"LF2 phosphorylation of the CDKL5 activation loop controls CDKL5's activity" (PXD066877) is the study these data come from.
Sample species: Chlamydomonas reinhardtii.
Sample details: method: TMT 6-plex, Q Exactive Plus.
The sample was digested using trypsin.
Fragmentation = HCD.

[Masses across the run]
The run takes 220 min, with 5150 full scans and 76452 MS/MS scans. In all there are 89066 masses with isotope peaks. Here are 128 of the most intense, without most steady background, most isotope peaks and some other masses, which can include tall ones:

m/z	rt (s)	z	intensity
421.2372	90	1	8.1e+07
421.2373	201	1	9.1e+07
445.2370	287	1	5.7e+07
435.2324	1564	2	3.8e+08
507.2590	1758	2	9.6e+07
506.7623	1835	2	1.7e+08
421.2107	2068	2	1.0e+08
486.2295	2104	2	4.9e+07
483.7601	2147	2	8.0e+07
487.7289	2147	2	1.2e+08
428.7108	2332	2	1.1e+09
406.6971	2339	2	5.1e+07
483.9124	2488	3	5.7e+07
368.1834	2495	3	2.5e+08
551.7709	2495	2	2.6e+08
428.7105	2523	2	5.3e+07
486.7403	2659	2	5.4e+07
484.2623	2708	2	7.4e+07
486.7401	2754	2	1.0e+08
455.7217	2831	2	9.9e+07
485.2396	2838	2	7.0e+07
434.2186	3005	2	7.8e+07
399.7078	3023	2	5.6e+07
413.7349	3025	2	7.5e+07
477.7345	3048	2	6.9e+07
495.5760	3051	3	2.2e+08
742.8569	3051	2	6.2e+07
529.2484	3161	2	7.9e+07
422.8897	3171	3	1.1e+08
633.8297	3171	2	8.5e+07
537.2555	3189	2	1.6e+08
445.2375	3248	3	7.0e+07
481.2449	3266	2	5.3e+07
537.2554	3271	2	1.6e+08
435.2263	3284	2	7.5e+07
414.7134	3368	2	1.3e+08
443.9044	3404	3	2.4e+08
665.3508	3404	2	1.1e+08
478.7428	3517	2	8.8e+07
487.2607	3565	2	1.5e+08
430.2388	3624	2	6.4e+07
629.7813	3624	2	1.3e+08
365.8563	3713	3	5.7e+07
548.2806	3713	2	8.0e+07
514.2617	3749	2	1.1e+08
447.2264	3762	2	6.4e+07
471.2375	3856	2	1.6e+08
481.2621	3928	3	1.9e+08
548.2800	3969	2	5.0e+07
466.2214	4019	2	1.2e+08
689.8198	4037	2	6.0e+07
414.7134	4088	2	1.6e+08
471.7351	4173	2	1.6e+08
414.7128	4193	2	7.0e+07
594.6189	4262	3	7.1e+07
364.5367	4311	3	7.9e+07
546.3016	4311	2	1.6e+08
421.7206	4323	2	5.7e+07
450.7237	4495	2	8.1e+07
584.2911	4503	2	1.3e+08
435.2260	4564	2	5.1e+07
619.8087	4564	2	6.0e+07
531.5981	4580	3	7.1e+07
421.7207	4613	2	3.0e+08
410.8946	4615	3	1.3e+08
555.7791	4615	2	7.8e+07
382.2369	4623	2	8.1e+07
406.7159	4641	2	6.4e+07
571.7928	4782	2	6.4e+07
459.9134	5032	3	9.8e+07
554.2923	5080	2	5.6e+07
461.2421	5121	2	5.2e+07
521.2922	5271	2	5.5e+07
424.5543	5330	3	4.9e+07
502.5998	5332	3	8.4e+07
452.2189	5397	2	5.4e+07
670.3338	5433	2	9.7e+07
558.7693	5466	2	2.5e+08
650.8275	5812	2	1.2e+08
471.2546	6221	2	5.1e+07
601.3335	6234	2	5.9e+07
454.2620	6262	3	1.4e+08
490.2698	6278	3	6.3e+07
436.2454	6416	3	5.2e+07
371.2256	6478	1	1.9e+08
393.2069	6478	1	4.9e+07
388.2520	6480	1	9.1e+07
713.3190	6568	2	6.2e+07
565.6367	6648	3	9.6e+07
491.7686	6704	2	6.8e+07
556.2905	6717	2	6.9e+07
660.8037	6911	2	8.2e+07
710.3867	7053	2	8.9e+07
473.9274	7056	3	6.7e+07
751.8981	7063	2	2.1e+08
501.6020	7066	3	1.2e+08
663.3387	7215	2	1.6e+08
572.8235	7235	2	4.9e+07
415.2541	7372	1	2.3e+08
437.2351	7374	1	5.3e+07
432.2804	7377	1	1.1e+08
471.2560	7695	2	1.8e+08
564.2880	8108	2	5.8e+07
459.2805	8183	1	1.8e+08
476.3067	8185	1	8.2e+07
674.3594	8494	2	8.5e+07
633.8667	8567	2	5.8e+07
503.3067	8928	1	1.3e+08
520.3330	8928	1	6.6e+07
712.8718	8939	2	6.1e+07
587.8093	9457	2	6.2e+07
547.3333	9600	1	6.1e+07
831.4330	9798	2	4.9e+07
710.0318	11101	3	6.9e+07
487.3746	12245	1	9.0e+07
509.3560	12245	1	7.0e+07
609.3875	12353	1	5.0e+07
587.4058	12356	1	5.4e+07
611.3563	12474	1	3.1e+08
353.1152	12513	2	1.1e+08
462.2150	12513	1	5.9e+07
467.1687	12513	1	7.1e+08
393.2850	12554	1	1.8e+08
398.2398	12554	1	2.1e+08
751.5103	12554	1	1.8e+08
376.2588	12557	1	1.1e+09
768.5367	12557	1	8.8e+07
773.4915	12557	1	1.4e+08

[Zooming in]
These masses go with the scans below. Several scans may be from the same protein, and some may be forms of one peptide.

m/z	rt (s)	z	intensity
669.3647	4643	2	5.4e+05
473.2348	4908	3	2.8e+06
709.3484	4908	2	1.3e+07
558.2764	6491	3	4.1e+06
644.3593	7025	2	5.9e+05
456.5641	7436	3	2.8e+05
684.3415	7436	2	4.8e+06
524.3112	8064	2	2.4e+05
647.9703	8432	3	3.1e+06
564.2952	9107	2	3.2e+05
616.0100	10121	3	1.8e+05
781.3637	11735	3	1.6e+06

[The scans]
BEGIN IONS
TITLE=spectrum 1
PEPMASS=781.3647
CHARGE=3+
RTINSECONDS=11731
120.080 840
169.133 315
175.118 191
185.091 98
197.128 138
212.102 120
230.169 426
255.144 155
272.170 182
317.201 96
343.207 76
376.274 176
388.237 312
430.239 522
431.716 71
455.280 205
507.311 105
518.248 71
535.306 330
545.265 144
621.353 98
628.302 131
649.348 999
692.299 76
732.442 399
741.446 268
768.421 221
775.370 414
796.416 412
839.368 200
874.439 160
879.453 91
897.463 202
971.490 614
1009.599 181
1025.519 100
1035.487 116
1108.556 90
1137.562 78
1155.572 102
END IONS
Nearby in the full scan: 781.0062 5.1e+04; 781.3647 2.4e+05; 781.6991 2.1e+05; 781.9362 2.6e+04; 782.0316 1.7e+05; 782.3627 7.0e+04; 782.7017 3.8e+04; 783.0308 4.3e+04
Assignments:
| m/z | ion |
|---|---|
| 120.080 | imm(F) |
| 169.133 | PV-CO internal |
| 175.118 | y1 |
| 197.128 | PV internal |
| 230.169 | cleaved tag |
| 255.144 | y2-NH3 |
| 272.170 | y2 |
| 317.201 | b1 |
| 343.207 | y3 |
| 388.237 | b2 |
| 430.239 | y4 |
| 507.311 | a3 |
| 518.248 | y9²⁺ |
| 535.306 | b3 |
| 545.265 | y5 |
| 621.353 | a4 |
| 628.302 | y6-CH4SO |
| 649.348 | b4 |
| 692.299 | y6 |
| 768.421 | a5 |
| 775.370 | y7-CH4SO |
| 796.416 | b5 |
| 839.368 | y7 |
| 874.439 | y8-CH4SO |
| 879.453 | b6-H2O |
| 897.463 | b6 |
| 971.490 | y9-CH4SO |
| 1025.519 | b7 |
| 1035.487 | y9 |
| 1108.556 | b8-H2O |
Hits:
1. [+229.1629]-SAFNFTQTT[+79.9663]PVFM[+15.9949]DSAPR - medium, 75%
2. [+229.1629]-SAFNFTQT[+79.9663]TPVFM[+15.9949]DSAPR - very low, 20%

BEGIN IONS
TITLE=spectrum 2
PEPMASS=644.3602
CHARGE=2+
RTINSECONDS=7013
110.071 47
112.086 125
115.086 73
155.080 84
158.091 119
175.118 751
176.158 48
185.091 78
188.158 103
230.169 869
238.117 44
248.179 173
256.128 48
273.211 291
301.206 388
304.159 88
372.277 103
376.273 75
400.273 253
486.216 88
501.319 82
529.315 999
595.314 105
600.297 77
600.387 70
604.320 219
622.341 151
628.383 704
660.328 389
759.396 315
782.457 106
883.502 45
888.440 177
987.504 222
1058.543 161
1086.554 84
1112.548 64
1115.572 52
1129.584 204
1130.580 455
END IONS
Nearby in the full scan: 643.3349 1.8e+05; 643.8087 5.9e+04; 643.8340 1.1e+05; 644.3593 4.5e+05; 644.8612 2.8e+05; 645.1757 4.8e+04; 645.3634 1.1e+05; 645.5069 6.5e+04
Assignments:
| m/z | ion |
|---|---|
| 112.086 | imm(R-NH3) |
| 155.080 | PG internal |
| 158.091 | y1-NH3 |
| 175.118 | y1 |
| 230.169 | cleaved tag |
| 238.117 | PGT-H2O internal |
| 256.128 | PGT internal |
| 273.211 | a1 |
| 301.206 | b1 |
| 304.159 | y2 |
| 372.277 | a2 |
| 400.273 | b2 |
| 486.216 | PGTTE internal |
| 501.319 | a3 |
| 529.315 | b3 |
| 600.387 | a4 |
| 628.383 | b4 |
| 660.328 | y6 |
| 759.396 | y7 |
| 782.457 | b6 |
| 883.502 | b7 |
| 888.440 | y8 |
| 987.504 | y9 |
Hits:
1. [+229.1629]-AVEVPGTTER - high, 99%

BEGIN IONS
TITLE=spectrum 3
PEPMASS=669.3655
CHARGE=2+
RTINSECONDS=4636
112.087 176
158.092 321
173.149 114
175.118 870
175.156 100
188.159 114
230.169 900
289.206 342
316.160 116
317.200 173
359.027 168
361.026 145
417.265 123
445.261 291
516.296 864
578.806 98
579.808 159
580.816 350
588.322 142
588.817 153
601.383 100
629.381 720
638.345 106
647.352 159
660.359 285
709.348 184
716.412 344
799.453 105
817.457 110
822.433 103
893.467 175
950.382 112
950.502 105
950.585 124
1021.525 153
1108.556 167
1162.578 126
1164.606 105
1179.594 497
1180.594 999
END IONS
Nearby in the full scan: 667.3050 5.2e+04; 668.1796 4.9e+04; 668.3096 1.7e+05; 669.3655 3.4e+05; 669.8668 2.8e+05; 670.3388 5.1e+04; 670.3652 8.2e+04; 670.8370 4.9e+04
Assignments:
| m/z | ion |
|---|---|
| 112.087 | imm(R-NH3) |
| 158.092 | y1-NH3 |
| 175.118 | y1 |
| 230.169 | cleaved tag |
| 289.206 | a1 |
| 316.160 | y3-NH3 |
| 317.200 | b1 |
| 417.265 | a2 |
| 445.261 | b2 |
| 516.296 | b3 |
| 601.383 | a4 |
| 629.381 | b4 |
| 660.359 | parent-H2O²⁺ |
| 709.348 | y7 |
| 716.412 | b5 |
| 799.453 | b6-H2O |
| 817.457 | b6 |
| 822.433 | y8 |
| 893.467 | y9 |
| 1021.525 | y10 |
Hits:
1. [+229.1629]-SQAISTSTGTR - high, 99%

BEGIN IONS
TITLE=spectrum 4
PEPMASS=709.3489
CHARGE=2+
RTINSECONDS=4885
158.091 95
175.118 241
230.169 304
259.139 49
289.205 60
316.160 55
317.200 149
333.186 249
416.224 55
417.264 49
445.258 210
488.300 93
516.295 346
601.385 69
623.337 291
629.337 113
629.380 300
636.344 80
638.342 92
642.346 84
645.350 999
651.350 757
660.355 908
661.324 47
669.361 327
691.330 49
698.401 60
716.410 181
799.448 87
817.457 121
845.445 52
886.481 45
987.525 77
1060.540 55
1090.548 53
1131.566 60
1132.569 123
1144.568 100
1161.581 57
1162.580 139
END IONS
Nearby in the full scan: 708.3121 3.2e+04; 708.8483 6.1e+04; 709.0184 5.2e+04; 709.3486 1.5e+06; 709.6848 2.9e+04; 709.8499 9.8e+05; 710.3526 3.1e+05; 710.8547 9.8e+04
Relative to scan 3, the neutral mass is about 79.97 Da heavier. The peaks in common include scan 3's b1, b2, b3, b4, b5, b6 and y1.
Assignments:
| m/z | ion |
|---|---|
| 158.091 | y1-NH3 |
| 175.118 | y1 |
| 230.169 | cleaved tag |
| 259.139 | y2-NH3 |
| 289.205 | a1 |
| 316.160 | y3-NH3 |
| 317.200 | b1 |
| 333.186 | y3 |
| 416.224 | y4-H3PO4 |
| 417.264 | a2 |
| 445.258 | b2 |
| 488.300 | a3 |
| 516.295 | b3 |
| 601.385 | a4 |
| 629.380 | b4 |
| 660.355 | parent-H3PO4²⁺ |
| 691.330 | y7-H3PO4 |
| 698.401 | b5-H2O |
| 716.410 | b5 |
| 799.448 | b6-H2O |
| 817.457 | b6 |
| 886.481 | b7-H2O |
| 987.525 | b8-H3PO4 |
Hits:
1. [+229.1629]-SQAISTST[+79.9663]GTR - medium, 75%
2. [+229.1629]-SQAISTS[+79.9663]TGTR - very low, 20%

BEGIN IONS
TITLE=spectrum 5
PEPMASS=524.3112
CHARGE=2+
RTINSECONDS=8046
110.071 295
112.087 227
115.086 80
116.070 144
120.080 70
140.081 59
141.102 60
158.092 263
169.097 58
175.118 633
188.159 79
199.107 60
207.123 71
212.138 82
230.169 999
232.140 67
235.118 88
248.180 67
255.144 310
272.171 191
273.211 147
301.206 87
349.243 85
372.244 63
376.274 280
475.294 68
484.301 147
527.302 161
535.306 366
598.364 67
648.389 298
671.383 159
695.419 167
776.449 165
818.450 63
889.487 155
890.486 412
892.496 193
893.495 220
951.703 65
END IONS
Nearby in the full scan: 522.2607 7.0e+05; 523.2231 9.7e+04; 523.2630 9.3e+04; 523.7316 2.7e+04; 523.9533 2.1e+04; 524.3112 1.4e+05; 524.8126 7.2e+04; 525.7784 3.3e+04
Assignments:
| m/z | ion |
|---|---|
| 112.087 | imm(R-NH3) |
| 120.080 | imm(F) |
| 158.092 | y1-NH3 |
| 175.118 | y1 |
| 230.169 | cleaved tag |
| 255.144 | y2-NH3 |
| 272.171 | y2 |
| 349.243 | a1 |
| 535.306 | b3 |
| 648.389 | b4 |
| 671.383 | y6 |
| 776.449 | b5 |
Hits:
1. [+229.1629]-FGTLQPR - high, 98%

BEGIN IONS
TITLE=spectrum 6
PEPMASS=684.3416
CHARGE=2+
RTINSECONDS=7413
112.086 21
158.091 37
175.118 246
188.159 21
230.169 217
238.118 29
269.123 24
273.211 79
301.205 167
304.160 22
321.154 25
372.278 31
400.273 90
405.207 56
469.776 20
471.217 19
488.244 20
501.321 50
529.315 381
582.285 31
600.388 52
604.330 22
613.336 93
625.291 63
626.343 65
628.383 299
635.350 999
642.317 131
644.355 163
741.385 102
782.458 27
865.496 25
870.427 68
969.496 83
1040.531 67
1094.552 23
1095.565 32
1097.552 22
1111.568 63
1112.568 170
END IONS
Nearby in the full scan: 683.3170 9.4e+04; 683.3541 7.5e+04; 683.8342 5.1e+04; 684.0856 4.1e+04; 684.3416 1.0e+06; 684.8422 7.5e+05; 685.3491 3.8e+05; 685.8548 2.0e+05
Relative to scan 2, this peptide measures about 79.96 Da heavier. Shared peaks include that scan's b1, b2, b3, b4, b6, y1 and y2.
Assignments:
| m/z | ion |
|---|---|
| 112.086 | imm(R-NH3) |
| 158.091 | y1-NH3 |
| 175.118 | y1 |
| 230.169 | cleaved tag |
| 273.211 | a1 |
| 301.205 | b1 |
| 304.160 | y2 |
| 372.278 | a2 |
| 400.273 | b2 |
| 405.207 | y3 |
| 488.244 | y4-H3PO4 |
| 501.321 | a3 |
| 529.315 | b3 |
| 600.388 | a4 |
| 628.383 | b4 |
| 635.350 | parent-H3PO4²⁺ |
| 642.317 | y6-H3PO4 |
| 741.385 | y7-H3PO4 |
| 782.458 | b6 |
| 865.496 | b7-H3PO4 |
| 870.427 | y8-H3PO4 |
| 969.496 | y9-H3PO4 |
Hits:
1. [+229.1629]-AVEVPGT[+79.9663]TER - fairly high, 95%

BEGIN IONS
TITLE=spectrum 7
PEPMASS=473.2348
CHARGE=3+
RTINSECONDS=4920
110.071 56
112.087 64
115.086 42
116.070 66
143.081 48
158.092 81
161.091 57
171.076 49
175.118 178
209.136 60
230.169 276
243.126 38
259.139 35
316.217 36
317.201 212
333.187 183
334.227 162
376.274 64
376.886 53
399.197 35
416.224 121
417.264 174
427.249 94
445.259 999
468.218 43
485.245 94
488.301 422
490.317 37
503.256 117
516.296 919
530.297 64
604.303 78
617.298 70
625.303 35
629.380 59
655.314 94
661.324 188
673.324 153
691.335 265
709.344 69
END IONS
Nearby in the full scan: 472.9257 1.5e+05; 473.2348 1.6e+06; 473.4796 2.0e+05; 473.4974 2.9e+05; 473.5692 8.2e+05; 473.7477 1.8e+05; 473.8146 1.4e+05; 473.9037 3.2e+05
Compared with scan 3, the neutral mass is about 79.97 Da heavier. Recurring here: scan 3's b1, b2, b3, b4 and y1.
Assignments:
| m/z | ion |
|---|---|
| 112.087 | imm(R-NH3) |
| 158.092 | y1-NH3 |
| 175.118 | y1 |
| 230.169 | cleaved tag |
| 259.139 | y2-NH3 |
| 317.201 | b1 |
| 333.187 | y3 |
| 416.224 | y4-H3PO4 |
| 417.264 | a2 |
| 427.249 | b2-H2O |
| 445.259 | b2 |
| 488.301 | a3 |
| 503.256 | y5-H3PO4 |
| 516.296 | b3 |
| 604.303 | y6-H3PO4 |
| 629.380 | b4 |
| 691.335 | y7-H3PO4 |
| 709.344 | parent²⁺ |
Hits:
1. [+229.1629]-SQAISTST[+79.9663]GTR - fairly high, 85%
2. [+229.1629]-SQAISTS[+79.9663]TGTR - very low, 10%

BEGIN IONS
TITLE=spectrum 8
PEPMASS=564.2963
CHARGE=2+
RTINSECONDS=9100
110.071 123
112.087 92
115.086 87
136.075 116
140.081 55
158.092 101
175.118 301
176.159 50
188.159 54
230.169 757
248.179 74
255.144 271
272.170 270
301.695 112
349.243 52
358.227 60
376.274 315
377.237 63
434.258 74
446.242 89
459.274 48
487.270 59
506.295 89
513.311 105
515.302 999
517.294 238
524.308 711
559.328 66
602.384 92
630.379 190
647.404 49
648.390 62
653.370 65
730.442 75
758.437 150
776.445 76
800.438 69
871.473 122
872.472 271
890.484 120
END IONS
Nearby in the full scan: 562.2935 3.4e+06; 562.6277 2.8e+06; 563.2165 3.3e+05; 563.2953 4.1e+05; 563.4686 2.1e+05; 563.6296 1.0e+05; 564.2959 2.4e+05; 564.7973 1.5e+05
Assignments:
| m/z | ion |
|---|---|
| 112.087 | imm(R-NH3) |
| 158.092 | y1-NH3 |
| 175.118 | y1 |
| 230.169 | cleaved tag |
| 255.144 | y2-NH3 |
| 272.170 | y2 |
| 349.243 | a1 |
| 377.237 | b1 |
| 434.258 | b2 |
| 513.311 | y4 |
| 515.302 | parent-H3PO4²⁺ |
| 517.294 | b3-H3PO4 |
| 630.379 | b4-H3PO4 |
| 653.370 | y6-H3PO4 |
| 758.437 | b5-H3PO4 |
Hits:
1. [+229.1629]-FGT[+79.9663]LQPR - fairly high, 95%

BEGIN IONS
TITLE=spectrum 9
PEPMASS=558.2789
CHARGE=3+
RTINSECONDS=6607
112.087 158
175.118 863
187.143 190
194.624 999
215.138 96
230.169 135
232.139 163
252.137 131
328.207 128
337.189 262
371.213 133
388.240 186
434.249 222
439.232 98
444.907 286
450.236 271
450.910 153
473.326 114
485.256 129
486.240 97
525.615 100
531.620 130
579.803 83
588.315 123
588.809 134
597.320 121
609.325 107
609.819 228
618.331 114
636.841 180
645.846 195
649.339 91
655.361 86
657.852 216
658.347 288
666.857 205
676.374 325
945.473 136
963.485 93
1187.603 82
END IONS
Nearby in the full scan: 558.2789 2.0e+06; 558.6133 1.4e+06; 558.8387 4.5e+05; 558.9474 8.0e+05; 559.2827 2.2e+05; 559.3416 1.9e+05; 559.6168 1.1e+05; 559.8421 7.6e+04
Assignments: no assignments
Hits: unassigned

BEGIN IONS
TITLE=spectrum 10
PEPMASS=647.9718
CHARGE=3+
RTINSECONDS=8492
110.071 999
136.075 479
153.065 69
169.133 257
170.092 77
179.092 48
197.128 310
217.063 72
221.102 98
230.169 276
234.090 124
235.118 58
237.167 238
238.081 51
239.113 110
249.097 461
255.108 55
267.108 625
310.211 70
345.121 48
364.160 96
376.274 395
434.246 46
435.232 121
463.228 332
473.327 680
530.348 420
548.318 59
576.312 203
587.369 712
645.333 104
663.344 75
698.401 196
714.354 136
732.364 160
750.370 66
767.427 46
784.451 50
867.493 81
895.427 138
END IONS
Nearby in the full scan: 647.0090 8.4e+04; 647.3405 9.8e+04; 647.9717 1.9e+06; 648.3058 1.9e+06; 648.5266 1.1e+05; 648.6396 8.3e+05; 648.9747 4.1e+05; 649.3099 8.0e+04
Assignments: no assignments
Hits: not identified

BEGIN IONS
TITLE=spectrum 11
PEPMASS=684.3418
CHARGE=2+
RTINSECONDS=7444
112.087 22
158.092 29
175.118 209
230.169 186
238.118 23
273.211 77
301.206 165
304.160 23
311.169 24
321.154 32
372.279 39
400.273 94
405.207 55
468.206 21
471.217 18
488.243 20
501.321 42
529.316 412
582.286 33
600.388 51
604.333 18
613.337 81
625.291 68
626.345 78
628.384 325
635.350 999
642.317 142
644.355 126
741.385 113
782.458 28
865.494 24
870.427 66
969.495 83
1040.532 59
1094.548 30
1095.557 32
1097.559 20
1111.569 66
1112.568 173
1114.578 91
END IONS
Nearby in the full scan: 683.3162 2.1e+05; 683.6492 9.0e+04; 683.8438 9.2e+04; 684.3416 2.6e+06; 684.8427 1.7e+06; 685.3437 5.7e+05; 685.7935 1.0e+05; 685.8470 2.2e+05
Same precursor as scan 6. Shared peaks include that scan's b1, b2, b3, b4, b6, y1, y2 and y3.
Assignments:
| m/z | ion |
|---|---|
| 112.087 | imm(R-NH3) |
| 158.092 | y1-NH3 |
| 175.118 | y1 |
| 230.169 | cleaved tag |
| 273.211 | a1 |
| 301.206 | b1 |
| 304.160 | y2 |
| 372.279 | a2 |
| 400.273 | b2 |
| 405.207 | y3 |
| 488.243 | y4-H3PO4 |
| 501.321 | a3 |
| 529.316 | b3 |
| 600.388 | a4 |
| 628.384 | b4 |
| 635.350 | parent-H3PO4²⁺ |
| 642.317 | y6-H3PO4 |
| 741.385 | y7-H3PO4 |
| 782.458 | b6 |
| 865.494 | b7-H3PO4 |
| 870.427 | y8-H3PO4 |
| 969.495 | y9-H3PO4 |
Hits:
1. [+229.1629]-AVEVPGT[+79.9663]TER - high, 98%

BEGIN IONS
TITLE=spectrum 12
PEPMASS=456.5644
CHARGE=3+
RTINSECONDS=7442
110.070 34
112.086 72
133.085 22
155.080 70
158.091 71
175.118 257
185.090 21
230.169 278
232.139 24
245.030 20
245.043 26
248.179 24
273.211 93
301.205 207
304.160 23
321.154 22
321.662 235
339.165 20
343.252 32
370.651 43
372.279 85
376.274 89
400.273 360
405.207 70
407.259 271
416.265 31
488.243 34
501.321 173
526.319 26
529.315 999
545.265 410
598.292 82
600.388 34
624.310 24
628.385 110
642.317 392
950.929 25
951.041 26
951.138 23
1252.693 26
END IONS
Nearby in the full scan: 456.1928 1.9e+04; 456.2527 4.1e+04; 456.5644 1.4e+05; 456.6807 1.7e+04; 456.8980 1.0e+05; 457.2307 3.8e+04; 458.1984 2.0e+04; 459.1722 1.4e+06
The same neutral mass as scan 11, at another charge and at about the same time. Recurring here: scan 11's b1, b2, b3, b4, y1, y2 and y3.
Assignments:
| m/z | ion |
|---|---|
| 112.086 | imm(R-NH3) |
| 155.080 | PG internal |
| 158.091 | y1-NH3 |
| 175.118 | y1 |
| 230.169 | cleaved tag |
| 273.211 | a1 |
| 301.205 | b1 |
| 304.160 | y2 |
| 321.662 | y6-H3PO4²⁺ |
| 370.651 | y6²⁺ |
| 372.279 | a2 |
| 400.273 | b2 |
| 405.207 | y3 |
| 488.243 | y4-H3PO4 |
| 501.321 | a3 |
| 529.315 | b3 |
| 545.265 | y5-H3PO4 |
| 600.388 | a4 |
| 628.385 | b4 |
| 642.317 | y6-H3PO4 |
Hits:
1. [+229.1629]-AVEVPGT[+79.9663]TER - fairly high, 95%

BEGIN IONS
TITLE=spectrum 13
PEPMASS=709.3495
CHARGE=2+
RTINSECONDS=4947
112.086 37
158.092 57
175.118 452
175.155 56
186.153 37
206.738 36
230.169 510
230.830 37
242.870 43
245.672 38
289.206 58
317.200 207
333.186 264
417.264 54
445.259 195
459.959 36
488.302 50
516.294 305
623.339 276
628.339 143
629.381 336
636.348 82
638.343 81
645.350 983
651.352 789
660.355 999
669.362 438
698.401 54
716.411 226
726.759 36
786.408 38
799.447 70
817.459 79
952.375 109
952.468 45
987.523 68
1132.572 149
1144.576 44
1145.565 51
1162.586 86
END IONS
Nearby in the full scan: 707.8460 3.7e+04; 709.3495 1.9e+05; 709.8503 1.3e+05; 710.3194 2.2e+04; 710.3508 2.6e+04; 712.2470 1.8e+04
Same neutral mass as scan 7, at another charge and at about the same time. The peaks in common include scan 7's b1, b2, b3, b4, y1 and y3.
Assignments:
| m/z | ion |
|---|---|
| 112.086 | imm(R-NH3) |
| 158.092 | y1-NH3 |
| 175.118 | y1 |
| 230.169 | cleaved tag |
| 289.206 | a1 |
| 317.200 | b1 |
| 333.186 | y3 |
| 417.264 | a2 |
| 445.259 | b2 |
| 488.302 | a3 |
| 516.294 | b3 |
| 629.381 | b4 |
| 660.355 | parent-H3PO4²⁺ |
| 698.401 | b5-H2O |
| 716.411 | b5 |
| 799.447 | b6-H2O |
| 817.459 | b6 |
| 987.523 | b8-H3PO4 |
Hits:
1. [+229.1629]-SQAISTST[+79.9663]GTR - medium, 65%
2. [+229.1629]-SQAISTS[+79.9663]TGTR - very low, 30%

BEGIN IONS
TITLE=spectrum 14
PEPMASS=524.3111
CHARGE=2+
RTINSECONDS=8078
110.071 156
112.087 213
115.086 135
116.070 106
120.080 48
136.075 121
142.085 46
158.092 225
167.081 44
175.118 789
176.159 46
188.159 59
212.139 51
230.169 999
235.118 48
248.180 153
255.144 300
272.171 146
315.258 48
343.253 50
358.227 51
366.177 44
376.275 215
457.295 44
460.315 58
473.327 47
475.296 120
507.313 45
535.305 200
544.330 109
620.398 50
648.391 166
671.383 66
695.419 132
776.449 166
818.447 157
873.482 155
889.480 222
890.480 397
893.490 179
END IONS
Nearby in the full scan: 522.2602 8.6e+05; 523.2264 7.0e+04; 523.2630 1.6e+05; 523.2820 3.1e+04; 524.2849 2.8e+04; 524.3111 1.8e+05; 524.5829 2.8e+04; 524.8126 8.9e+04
The same precursor as scan 5. Recurring here: scan 5's b3, b4, b5, y1, y2 and y6.
Assignments:
| m/z | ion |
|---|---|
| 112.087 | imm(R-NH3) |
| 120.080 | imm(F) |
| 158.092 | y1-NH3 |
| 175.118 | y1 |
| 230.169 | cleaved tag |
| 255.144 | y2-NH3 |
| 272.171 | y2 |
| 507.313 | a3 |
| 535.305 | b3 |
| 620.398 | a4 |
| 648.391 | b4 |
| 671.383 | y6 |
| 776.449 | b5 |
Hits:
1. [+229.1629]-FGTLQPR - high, 98%

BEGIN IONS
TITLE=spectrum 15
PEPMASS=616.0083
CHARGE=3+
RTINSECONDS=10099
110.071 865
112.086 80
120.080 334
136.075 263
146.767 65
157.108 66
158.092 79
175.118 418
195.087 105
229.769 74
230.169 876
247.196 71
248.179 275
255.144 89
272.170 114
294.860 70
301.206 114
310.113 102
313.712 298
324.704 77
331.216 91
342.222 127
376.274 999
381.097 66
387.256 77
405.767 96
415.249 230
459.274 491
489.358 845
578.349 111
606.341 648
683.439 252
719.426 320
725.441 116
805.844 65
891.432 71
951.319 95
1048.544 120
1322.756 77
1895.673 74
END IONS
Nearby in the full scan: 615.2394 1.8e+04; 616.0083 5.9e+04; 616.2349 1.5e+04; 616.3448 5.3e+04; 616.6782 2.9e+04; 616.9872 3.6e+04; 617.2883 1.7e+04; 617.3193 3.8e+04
Assignments:
| m/z | ion |
|---|---|
| 110.071 | imm(H) |
| 120.080 | imm(F) |
| 195.087 | GH internal |
| 230.169 | cleaved tag |
| 310.113 | N[+0.9840]GH internal |
| 313.712 | y3²⁺ |
| 331.216 | b1 |
| 342.222 | y4²⁺ |
| 376.274 | y1 |
| 459.274 | b2 |
| 489.358 | y2 |
| 578.349 | a3 |
| 606.341 | b3 |
| 683.439 | y4 |
| 719.426 | b4 |
| 1048.544 | b7 |
Hits:
1. [+229.1629]-TQFIVDDN[+0.9840]GHLK[+229.1629] - fairly high, 90%

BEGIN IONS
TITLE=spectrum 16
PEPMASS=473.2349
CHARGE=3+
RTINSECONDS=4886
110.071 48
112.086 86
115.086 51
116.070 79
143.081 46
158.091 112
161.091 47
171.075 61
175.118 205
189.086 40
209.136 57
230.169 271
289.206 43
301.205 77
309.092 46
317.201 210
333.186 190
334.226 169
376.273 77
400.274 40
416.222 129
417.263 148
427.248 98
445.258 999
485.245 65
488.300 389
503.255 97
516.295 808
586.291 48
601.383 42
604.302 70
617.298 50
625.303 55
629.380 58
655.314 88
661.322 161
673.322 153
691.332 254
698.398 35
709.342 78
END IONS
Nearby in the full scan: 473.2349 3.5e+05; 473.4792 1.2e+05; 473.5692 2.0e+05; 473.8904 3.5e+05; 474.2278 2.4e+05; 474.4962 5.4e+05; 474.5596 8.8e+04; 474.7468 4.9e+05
The same precursor as scan 7. Recurring here: that scan's b1, b2, b3, b4, y1 and y3.
Assignments:
| m/z | ion |
|---|---|
| 112.086 | imm(R-NH3) |
| 158.091 | y1-NH3 |
| 161.091 | ST-CO internal |
| 171.075 | ST-H2O internal |
| 175.118 | y1 |
| 189.086 | ST internal |
| 230.169 | cleaved tag |
| 289.206 | a1 |
| 317.201 | b1 |
| 333.186 | y3 |
| 416.222 | y4-H3PO4 |
| 417.263 | a2 |
| 427.248 | b2-H2O |
| 445.258 | b2 |
| 488.300 | a3 |
| 503.255 | y5-H3PO4 |
| 516.295 | b3 |
| 601.383 | a4 |
| 604.302 | y6-H3PO4 |
| 629.380 | b4 |
| 691.332 | y7-H3PO4 |
| 698.398 | b5-H2O |
| 709.342 | parent²⁺ |
Hits:
1. [+229.1629]-SQAISTST[+79.9663]GTR - fairly high, 85%
2. [+229.1629]-SQAISTS[+79.9663]TGTR - very low, 10%

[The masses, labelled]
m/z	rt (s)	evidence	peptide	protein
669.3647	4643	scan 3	[+229.1629]-SQAISTSTGTR	CFAP126
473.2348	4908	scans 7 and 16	[+229.1629]-SQAISTST[+79.9663]GTR (site uncertain)	CFAP126
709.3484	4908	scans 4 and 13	[+229.1629]-SQAISTST[+79.9663]GTR (site uncertain)	CFAP126
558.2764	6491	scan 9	not assigned	-
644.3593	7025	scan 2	[+229.1629]-AVEVPGTTER	CFAP126
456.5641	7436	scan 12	[+229.1629]-AVEVPGT[+79.9663]TER	CFAP126
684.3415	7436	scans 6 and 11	[+229.1629]-AVEVPGT[+79.9663]TER	CFAP126
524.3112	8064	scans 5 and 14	[+229.1629]-FGTLQPR	CFAP126
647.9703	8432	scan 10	not assigned	-
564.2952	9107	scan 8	[+229.1629]-FGT[+79.9663]LQPR	CFAP126
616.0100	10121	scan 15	[+229.1629]-TQFIVDDN[+0.9840]GHLK[+229.1629]	CFAP126
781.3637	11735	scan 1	[+229.1629]-SAFNFTQTT[+79.9663]PVFM[+15.9949]DSAPR (site uncertain)	CFAP126

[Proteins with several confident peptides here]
- Scans 1, 2, 3, 4, 5, 6, 7, 8, 11, 12, 13, 14, 15 and 16: 5 peptides of Protein Flattop homolog (CFAP126, A8IVJ1). These scans cover residues 30-47, 51-62, 71-88 and 123-132 of its 137 residues.